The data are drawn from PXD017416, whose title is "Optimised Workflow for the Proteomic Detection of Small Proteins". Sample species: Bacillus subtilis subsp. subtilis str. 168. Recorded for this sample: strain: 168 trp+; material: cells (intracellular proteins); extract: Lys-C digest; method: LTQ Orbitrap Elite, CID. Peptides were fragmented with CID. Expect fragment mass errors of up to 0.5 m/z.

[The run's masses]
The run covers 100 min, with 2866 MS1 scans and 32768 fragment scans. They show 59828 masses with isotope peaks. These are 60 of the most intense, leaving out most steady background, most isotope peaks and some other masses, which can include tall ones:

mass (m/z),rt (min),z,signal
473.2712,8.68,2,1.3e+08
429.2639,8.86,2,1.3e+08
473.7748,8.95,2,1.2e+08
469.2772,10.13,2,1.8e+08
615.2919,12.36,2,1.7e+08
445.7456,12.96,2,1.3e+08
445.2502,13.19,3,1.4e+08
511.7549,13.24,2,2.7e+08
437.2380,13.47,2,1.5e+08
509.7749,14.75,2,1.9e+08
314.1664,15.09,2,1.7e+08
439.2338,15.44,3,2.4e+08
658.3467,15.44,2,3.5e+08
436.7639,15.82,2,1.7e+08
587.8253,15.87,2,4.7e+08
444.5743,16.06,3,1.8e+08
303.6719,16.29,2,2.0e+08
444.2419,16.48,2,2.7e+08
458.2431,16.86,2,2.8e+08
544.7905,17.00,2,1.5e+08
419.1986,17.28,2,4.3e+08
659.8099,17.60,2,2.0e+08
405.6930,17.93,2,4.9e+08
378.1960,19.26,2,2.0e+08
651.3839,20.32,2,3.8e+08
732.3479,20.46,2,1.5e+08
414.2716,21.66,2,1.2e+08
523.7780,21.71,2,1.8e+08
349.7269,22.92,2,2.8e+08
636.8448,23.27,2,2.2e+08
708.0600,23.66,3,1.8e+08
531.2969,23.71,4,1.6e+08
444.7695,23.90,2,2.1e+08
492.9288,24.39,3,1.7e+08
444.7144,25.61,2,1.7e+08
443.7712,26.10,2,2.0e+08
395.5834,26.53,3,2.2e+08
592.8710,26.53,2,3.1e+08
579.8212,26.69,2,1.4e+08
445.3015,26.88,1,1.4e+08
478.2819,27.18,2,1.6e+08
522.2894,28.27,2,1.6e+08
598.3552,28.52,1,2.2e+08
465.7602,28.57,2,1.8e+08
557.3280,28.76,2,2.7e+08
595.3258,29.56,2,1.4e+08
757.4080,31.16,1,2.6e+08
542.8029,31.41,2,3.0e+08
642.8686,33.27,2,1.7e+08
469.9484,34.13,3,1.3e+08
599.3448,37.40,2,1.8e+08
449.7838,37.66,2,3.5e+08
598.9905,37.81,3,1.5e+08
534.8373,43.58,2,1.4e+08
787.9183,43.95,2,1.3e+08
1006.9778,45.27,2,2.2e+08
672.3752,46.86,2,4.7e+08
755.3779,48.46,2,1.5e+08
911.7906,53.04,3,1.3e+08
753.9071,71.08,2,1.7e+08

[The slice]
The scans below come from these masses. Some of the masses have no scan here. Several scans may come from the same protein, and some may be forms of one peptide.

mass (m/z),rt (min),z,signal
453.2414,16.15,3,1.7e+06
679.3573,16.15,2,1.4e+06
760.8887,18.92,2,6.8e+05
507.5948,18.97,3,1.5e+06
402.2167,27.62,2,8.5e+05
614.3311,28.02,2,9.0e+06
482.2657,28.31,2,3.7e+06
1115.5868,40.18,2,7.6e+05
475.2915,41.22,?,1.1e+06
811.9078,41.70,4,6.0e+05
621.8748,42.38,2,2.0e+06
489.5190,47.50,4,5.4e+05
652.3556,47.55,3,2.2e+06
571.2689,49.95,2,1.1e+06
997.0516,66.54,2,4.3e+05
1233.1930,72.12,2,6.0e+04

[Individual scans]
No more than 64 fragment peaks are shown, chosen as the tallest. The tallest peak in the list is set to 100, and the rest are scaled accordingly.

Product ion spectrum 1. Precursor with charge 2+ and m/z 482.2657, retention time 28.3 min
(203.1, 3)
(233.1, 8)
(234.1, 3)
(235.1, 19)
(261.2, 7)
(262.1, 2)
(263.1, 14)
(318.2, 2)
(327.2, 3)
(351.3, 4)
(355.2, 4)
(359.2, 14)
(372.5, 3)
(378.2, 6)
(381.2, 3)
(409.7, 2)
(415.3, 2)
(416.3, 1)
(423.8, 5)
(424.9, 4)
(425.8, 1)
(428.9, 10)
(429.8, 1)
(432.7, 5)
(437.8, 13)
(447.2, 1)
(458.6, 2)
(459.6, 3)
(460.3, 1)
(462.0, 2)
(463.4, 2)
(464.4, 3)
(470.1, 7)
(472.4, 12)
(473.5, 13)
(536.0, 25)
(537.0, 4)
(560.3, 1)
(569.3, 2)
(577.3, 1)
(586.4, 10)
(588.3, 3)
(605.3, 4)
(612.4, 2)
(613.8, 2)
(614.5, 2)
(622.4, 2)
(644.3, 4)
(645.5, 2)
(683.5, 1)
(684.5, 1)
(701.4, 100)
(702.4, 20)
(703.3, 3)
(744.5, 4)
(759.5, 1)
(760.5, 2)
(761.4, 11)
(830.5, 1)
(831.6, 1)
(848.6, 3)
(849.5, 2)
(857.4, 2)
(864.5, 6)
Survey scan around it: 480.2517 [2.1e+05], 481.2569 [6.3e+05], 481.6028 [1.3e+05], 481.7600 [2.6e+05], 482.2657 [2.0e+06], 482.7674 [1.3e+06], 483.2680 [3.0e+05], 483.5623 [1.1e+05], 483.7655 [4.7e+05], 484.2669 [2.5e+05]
Possible peptides:
1. VYDNIRIA [99%]
Identified fragments: y6 701.4 | y6 iso1 702.4 | a2 235.1 | y3 359.2 | b2 263.1 | p-H2O++ 473.5 | b7++ 437.8 | y4 472.4 | b6 761.4 | b7-H2O++ 428.9 | y5 586.4 | y7 864.5 | b3 378.2 | b6-NH3 744.5 | y6++ 351.3 | b5 605.3 | b5-NH3 588.3 | y2 203.1 | b7-NH3 857.4 | y5-NH3 569.3

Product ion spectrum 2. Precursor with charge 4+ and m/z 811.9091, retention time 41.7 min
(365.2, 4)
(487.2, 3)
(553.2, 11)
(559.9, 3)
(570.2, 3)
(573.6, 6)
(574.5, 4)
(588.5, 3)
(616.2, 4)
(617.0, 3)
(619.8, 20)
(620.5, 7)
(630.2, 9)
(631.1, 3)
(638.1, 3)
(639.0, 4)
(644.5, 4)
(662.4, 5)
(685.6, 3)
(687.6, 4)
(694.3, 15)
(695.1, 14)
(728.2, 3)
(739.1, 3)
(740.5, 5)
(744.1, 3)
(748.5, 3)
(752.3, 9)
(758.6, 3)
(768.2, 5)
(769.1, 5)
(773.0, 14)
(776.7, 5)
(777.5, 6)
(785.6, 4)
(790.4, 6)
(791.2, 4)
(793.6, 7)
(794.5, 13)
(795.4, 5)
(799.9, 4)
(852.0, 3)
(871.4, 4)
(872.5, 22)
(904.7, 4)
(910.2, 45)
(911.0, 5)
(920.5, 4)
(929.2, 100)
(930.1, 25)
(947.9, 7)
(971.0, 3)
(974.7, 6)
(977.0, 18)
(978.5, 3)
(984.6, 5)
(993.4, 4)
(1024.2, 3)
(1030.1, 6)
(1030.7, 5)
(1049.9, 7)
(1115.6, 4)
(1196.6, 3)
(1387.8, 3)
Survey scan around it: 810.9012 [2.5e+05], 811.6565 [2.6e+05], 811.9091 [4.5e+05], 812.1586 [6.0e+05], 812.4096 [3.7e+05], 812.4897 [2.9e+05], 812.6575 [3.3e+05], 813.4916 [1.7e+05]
Possible peptides:
1. GVC(+57.02)SILC(+57.02)AERLQPGDTLPVYVQHNQNFK picked at isotope +1 [98%]
Identified fragments: y16++ 929.2 | y23+++ 910.2 | y16+++ 619.8 | y25+++ 977.0 | b12++ or y18-H2O+++ 694.3 | y13++ 794.5 | y19+++ 752.3 | b6 or b11++ 630.2 | b7 790.4 | b20++ 1115.6 | b12 1387.8 | y14++ 852.0

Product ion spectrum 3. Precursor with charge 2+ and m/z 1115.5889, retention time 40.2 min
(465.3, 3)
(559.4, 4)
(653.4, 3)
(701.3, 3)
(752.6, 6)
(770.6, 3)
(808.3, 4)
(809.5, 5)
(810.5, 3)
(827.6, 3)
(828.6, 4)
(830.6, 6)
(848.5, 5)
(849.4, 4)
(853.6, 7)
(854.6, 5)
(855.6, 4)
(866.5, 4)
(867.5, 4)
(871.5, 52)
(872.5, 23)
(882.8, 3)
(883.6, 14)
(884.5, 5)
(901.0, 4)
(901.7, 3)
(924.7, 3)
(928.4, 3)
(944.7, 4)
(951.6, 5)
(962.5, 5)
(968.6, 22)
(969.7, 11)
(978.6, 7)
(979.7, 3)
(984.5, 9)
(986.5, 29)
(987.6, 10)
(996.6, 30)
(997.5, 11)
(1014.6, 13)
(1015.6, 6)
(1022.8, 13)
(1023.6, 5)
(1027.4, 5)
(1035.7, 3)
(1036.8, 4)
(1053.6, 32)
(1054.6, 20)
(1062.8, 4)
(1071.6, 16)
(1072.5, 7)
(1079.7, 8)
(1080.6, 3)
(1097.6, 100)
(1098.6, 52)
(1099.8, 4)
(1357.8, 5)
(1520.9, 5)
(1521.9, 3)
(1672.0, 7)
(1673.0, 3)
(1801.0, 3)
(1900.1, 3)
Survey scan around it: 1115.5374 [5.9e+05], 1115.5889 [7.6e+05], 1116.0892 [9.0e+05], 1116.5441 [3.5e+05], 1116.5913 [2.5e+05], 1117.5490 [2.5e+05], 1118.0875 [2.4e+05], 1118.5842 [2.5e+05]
Possible peptides:
1. GEPLVTLYANRENVDEVIAK [90%]
Identified fragments: y18++ 1022.8 | b15 1672.0 | y13 1520.9 | y12 1357.8 | y5 559.4 | b17 1900.1 | b16 1801.0 | y13 iso1 1521.9 | b15 iso1 1673.0

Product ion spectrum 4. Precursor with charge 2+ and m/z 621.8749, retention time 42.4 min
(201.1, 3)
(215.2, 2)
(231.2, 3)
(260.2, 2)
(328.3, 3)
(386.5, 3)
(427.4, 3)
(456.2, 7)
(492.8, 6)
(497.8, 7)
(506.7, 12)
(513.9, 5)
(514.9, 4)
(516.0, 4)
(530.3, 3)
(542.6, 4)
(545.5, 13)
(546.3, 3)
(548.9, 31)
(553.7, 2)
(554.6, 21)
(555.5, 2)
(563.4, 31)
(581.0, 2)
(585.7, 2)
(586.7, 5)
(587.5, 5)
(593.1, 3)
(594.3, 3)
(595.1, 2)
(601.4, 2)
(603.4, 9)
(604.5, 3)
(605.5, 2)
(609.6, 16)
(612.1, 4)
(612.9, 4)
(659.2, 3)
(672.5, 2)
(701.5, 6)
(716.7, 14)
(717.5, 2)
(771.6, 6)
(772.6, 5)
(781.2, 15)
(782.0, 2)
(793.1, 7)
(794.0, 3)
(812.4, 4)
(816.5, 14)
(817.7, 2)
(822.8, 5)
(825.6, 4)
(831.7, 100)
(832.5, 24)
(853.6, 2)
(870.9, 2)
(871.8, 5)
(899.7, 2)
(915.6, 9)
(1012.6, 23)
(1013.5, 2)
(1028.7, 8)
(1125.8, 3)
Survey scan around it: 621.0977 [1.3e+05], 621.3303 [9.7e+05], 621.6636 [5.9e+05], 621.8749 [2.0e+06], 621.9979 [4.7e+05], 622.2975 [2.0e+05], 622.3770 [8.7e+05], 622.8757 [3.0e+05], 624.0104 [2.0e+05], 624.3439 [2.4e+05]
Possible peptides:
1. TIIVDGGRSLLV [99%]
Identified fragments: b11++ 563.4 | b10 1012.6 | b11-H2O++ 554.6 | y8 816.5 | y9 915.6 | y10 1028.7 | y7 701.5 | y5 587.5 | b3 328.3 | y2 231.2 | b11 1125.8 | b4 427.4 | b2 215.2 | b10 iso1 1013.5 | b9 899.7 | y8 iso1 817.7

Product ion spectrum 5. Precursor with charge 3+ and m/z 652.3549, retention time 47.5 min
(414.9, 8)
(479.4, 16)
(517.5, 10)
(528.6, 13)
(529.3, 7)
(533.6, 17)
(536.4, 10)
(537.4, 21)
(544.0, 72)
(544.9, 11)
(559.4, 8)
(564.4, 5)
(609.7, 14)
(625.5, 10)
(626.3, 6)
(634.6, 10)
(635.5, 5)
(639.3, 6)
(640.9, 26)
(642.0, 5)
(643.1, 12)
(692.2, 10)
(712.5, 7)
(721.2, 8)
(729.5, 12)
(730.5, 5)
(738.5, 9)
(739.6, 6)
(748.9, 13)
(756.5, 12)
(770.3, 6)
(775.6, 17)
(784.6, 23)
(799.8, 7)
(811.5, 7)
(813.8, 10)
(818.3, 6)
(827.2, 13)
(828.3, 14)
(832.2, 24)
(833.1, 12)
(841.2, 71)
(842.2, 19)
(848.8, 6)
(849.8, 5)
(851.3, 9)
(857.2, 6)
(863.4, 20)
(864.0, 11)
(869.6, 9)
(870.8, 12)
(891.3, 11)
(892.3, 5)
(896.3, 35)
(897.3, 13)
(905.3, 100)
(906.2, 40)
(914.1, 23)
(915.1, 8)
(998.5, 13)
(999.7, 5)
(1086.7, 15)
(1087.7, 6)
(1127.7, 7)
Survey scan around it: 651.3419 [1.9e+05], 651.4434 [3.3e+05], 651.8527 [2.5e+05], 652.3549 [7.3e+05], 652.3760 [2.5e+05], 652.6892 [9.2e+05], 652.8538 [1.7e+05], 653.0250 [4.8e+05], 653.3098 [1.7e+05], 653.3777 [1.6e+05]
Possible peptides:
1. EIDRELLEEVNRALQK [99%]
Identified fragments: b15++ 905.3 | y9++ 544.0 | b14++ 841.2 | b15-H2O++ 896.3 | b14-H2O++ 832.2 | b13++ 784.6 | b13-H2O++ 775.6 | y13+++ 533.6 | y8++ 479.4 | y9 1086.7 | y15+++ 609.7 | b8 998.5 | b12++ 748.9 | y6 729.5 | b6 756.5 | b6-H2O 738.5 | b7 869.6 | y7++ 414.9 | y13++ 799.8 | b9 1127.7 | y7-NH3 811.5 | b5-NH3 626.3 | y9 iso1 1087.7 | y14++ 857.2 | b6-H2O iso1 739.6 | y6 iso1 730.5 | b8 iso1 999.7 | b9++ 564.4

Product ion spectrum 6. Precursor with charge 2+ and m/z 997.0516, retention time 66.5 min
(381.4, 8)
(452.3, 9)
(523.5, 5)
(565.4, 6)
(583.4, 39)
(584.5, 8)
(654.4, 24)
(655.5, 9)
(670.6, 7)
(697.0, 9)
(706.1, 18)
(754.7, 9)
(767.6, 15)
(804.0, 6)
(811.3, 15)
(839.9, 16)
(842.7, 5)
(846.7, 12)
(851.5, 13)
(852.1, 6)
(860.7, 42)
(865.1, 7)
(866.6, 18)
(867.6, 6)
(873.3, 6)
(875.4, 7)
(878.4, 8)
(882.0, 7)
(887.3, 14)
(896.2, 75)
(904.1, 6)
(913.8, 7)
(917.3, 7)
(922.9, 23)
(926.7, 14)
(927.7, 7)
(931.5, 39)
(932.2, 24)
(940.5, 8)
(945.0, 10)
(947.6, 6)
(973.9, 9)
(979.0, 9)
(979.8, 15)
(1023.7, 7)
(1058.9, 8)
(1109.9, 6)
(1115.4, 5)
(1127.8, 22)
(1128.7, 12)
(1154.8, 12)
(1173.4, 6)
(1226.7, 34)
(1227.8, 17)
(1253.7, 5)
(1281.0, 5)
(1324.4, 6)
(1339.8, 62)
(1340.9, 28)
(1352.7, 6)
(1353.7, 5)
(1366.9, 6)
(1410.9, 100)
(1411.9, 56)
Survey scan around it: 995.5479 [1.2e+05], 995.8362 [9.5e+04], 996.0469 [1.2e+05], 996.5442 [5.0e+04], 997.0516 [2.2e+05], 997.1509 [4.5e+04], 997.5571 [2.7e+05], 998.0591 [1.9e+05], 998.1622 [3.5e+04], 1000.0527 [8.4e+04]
Possible peptides:
1. HSTGGVGDTTTLVLAPLVAAL [99%]
Identified fragments: b15 1410.9 | b19++ 896.2 | b14 1339.8 | b15 iso1 1411.9 | b18++ 860.7 | y6 583.4 | b20++ 931.5 | b13 1226.7 | b14 iso1 1340.9 | y7 654.4 | b12 1127.8 | b15++ 706.1 | y9 866.6 | b13 iso1 1227.8 | y10 979.8 | y8 767.6 | b12 iso1 1128.7 | y7 iso1 655.5 | b16++ 754.7 | y6 iso1 584.5 | y6-H2O 565.4 | y9 iso1 867.6

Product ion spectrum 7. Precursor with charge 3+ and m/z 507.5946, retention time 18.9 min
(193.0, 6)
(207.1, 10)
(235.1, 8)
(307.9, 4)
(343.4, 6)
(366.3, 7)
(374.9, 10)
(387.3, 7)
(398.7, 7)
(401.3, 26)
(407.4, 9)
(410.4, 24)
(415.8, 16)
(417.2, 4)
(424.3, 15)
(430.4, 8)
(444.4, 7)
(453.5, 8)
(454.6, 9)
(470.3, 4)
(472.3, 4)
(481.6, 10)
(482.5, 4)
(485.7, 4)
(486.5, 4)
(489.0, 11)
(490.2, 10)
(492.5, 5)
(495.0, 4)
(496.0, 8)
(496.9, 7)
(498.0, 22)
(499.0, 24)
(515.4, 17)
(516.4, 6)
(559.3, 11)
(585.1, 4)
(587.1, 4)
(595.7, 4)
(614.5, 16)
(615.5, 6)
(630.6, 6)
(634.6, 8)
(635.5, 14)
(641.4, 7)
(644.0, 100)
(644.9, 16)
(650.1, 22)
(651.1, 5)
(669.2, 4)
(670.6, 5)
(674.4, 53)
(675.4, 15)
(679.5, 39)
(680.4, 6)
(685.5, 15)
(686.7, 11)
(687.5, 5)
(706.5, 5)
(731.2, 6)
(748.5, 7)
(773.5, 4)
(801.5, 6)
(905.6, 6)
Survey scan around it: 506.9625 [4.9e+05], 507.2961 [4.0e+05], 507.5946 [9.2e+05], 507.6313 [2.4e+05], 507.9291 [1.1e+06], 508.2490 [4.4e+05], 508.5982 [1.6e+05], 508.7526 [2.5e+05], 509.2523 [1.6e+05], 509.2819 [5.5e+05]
Possible peptides:
1. YANRENVDEVIAK [99%]
Identified fragments: y11++ 644.0 | y6 674.4 | y12++ 679.5 | b7++ 424.3 | y6 iso1 675.4 | y5 559.3 | b8++ 481.6 | b6++ 374.9 | a2 207.1 | b2 235.1 | y12+++ 453.5 | y4 430.4 | b6 748.5 | y8++ 444.4 | y7++ 387.3 | y7 773.5

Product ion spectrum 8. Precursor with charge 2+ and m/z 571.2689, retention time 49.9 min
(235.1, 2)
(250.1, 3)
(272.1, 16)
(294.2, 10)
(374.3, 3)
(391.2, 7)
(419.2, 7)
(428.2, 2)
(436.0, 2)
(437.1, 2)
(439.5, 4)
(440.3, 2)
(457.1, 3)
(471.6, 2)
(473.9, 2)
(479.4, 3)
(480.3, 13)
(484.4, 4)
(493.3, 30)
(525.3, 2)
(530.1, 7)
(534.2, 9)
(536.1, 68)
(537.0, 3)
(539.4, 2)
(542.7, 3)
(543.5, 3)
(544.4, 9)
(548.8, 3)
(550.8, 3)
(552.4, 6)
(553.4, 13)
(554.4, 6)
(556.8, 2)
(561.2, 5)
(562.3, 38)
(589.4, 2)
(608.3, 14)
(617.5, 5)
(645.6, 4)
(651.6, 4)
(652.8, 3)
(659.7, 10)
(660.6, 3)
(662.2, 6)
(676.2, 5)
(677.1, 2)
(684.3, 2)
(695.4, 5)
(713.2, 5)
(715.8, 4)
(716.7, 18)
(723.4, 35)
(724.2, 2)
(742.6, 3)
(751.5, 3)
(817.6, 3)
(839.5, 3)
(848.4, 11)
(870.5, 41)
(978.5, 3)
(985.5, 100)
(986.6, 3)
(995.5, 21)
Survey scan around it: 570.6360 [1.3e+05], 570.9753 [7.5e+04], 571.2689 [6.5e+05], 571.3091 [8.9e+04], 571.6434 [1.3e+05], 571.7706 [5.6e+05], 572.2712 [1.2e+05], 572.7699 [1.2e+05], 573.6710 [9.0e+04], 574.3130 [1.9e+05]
Possible peptides:
1. GVDFDQWFK [99%]
Identified fragments: y7 985.5 | y6 870.5 | p-H2O++ 562.3 | y5 723.4 | y7++ 493.3 | b8 995.5 | b3 272.1 | y4 608.3 | y3 480.3 | b7 848.4 | y2 294.2 | b5 534.2 | a4 391.2 | b4 419.2 | b6 662.2 | y7 iso1 986.6 | y5 iso1 724.2

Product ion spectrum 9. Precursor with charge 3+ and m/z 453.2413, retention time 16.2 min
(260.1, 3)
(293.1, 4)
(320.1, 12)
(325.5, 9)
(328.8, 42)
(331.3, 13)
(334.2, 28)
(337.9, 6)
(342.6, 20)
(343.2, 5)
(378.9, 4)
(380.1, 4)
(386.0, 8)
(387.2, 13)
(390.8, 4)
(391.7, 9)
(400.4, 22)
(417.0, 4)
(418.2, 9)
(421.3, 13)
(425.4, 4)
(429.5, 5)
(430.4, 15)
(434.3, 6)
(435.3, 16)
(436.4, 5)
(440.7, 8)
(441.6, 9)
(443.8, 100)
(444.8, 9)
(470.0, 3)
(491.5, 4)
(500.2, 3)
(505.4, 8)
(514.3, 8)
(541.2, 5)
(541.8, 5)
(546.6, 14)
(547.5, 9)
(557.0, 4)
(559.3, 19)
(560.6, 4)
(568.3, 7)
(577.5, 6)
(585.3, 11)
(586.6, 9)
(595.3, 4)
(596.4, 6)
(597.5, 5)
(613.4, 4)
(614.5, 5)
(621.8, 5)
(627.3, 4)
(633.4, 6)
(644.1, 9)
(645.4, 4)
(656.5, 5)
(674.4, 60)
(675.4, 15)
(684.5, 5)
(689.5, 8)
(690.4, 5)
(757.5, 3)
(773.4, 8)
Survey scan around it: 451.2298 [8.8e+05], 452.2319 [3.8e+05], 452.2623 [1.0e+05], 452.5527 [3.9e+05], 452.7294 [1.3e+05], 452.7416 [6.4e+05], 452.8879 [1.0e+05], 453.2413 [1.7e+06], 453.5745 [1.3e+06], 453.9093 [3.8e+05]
Relative to scan 7, the neutral mass is about 163.06 Da lighter. The peaks in common include that scan's y4, y5, y6, y7, y7++ and y11++. Moved by the same mass, divided by the ion's charge: scan 7's b6 to 585.3 (b5 here), b7++ to 342.6 (b6++ here), b8++ to 400.4 (b7++ here).
Possible peptides:
1. ANRENVDEVIAK [99%]
Identified fragments: y8++ 443.8 | y6 674.4 | y6-H2O++ 328.8 | b7++ 400.4 | b6++ 342.6 | y5 559.3 | y4 430.4 | y6 iso1 675.4 | y7++ 387.2 | y3 331.3 | b5 585.3 | y11++ 644.1 | y7 773.4 | b9++ 514.3 | b5-NH3 568.3 | y6++ 337.9 | b6 684.5

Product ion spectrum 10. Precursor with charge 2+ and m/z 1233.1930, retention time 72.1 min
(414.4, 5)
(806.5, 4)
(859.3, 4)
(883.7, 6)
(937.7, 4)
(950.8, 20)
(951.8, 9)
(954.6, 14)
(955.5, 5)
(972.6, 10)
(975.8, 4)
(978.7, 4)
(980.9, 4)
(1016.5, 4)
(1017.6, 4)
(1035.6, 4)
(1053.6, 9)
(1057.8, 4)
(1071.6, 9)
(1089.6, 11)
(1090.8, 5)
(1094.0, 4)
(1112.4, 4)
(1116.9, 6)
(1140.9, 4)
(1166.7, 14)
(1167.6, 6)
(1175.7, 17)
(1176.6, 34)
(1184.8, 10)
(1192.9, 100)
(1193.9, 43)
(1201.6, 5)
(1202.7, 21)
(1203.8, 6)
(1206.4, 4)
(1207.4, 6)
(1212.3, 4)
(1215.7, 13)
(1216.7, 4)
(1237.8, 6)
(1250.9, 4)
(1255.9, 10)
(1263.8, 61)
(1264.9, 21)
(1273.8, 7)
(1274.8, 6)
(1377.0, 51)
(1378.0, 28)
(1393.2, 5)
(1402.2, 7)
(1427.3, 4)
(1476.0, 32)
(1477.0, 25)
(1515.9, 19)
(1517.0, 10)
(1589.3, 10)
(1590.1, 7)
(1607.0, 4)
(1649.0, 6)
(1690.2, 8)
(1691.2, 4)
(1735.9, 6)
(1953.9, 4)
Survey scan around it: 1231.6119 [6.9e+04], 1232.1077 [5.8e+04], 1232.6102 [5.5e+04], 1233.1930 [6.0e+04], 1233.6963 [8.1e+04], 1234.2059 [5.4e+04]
Possible peptides:
1. STGGVGDTTTLVLAPLVAALDVPVAK [90%]
Identified fragments: y12 1192.9 | y13 1263.8 | y14 1377.0 | y12 iso1 1193.9 | y15 1476.0 | y14 iso1 1378.0 | y15 iso1 1477.0 | y13 iso1 1264.9 | b13 1202.7 | b12 1089.6 | b14-H2O 1255.9 | b13-H2O 1184.8 | b11-H2O 972.6 | b12-H2O 1071.6 | y17 1690.2 | b14 1273.8 | y9 883.7 | b13 iso1 1203.8 | b14 iso1 1274.8 | b12 iso1 1090.8 | y4 414.4 | y17 iso1 1691.2 | y19-H2O++ 937.7 | b10-H2O 859.3

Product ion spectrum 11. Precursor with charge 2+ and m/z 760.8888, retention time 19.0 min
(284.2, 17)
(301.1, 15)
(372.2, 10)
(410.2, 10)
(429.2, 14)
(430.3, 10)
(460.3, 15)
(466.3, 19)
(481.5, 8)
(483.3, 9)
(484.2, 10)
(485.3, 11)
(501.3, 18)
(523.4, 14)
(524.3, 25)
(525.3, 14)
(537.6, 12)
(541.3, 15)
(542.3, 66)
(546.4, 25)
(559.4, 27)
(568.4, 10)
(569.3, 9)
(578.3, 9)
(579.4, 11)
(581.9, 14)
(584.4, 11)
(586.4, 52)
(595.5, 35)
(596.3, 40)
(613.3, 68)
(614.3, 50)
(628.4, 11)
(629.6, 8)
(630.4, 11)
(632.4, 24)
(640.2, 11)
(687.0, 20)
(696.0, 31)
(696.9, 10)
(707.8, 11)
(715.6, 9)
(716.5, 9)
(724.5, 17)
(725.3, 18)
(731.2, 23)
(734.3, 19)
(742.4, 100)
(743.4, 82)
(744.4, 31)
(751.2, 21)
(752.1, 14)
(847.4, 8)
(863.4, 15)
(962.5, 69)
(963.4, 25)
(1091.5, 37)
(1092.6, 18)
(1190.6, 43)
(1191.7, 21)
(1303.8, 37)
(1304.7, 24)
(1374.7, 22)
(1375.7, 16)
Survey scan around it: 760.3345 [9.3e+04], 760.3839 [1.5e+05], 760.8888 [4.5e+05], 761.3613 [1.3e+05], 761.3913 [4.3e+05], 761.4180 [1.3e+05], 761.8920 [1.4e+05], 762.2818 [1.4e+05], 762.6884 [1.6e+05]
Relative to scan 9, this peptide measures about 163.06 Da heavier. The peaks in common include scan 9's y4 and y5. Moved by the same mass: scan 9's b6 to 847.4 (b7 here).
Possible peptides:
1. YANRENVDEVIAK [98%]
Identified fragments: b8 962.5 | b10 1190.6 | b9 1091.5 | b11 1303.8 | y5 559.4 | b8 iso1 963.4 | b9++ 546.4 | b11 iso1 1304.7 | b6-NH3 731.2 | b12 1374.7 | b10 iso1 1191.7 | b9 iso1 1092.6 | b12 iso1 1375.7 | y5-H2O 541.3 | y4 430.3 | b7 847.4

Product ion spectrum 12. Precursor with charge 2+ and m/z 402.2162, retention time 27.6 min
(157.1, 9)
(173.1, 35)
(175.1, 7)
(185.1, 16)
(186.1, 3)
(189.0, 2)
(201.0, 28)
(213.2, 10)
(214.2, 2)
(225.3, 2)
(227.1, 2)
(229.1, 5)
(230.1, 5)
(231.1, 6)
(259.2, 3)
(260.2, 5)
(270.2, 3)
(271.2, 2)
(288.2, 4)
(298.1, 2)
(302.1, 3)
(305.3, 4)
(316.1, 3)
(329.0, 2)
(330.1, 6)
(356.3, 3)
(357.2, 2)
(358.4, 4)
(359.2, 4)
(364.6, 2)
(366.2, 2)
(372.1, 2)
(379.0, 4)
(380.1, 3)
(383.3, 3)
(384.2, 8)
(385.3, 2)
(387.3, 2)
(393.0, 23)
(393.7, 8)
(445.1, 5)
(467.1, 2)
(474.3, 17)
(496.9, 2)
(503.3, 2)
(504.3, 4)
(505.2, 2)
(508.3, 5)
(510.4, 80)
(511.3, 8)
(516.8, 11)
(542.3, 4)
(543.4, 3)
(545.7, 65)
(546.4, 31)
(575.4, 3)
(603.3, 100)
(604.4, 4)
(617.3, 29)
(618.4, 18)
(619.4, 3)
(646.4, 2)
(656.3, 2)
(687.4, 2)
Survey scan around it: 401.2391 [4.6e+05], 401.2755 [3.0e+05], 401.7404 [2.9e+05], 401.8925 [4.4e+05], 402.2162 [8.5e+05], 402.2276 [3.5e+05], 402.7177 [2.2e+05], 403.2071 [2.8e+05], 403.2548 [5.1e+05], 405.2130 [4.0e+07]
Possible peptides:
1. VTEDAIR [95%]
Identified fragments: y5 603.3 | a2 173.1 | b2 201.0 | p-H2O++ 393.0 | y4 474.3 | y1-H2O 157.1 | y1 175.1 | b3 330.1 | b4 445.1 | y2 288.2 | y5 iso1 604.4 | y3 359.2 | y2-H2O 270.2

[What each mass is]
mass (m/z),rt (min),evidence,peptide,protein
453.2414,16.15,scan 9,ANRENVDEVIAK,pdp
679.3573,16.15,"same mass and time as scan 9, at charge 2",ANRENVDEVIAK,pdp
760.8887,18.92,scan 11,YANRENVDEVIAK,pdp
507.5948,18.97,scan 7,YANRENVDEVIAK,pdp
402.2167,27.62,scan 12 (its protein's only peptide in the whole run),VTEDAIR,yqgI (rests on one peptide)
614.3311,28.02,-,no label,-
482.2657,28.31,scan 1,VYDNIRIA,pdp
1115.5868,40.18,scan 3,GEPLVTLYANRENVDEVIAK,pdp
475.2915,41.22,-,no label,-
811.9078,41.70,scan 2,GVC(+57.02)SILC(+57.02)AERLQPGDTLPVYVQHNQNFK picked at isotope +1,cysJ
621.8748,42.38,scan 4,TIIVDGGRSLLV,fabL
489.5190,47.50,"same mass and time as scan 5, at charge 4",EIDRELLEEVNRALQK,yocK
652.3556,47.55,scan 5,EIDRELLEEVNRALQK,yocK
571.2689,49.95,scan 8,GVDFDQWFK,ytiB
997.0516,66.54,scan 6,HSTGGVGDTTTLVLAPLVAAL,pdp
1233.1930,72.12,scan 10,STGGVGDTTTLVLAPLVAALDVPVAK,pdp

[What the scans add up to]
- Scans 1, 3, 6, 7, 9, 10 and 11: 6 peptides of Pyrimidine-nucleoside phosphorylase (pdp, P39142). These scans cover residues 82-108 and 391-418 of its 433 residues.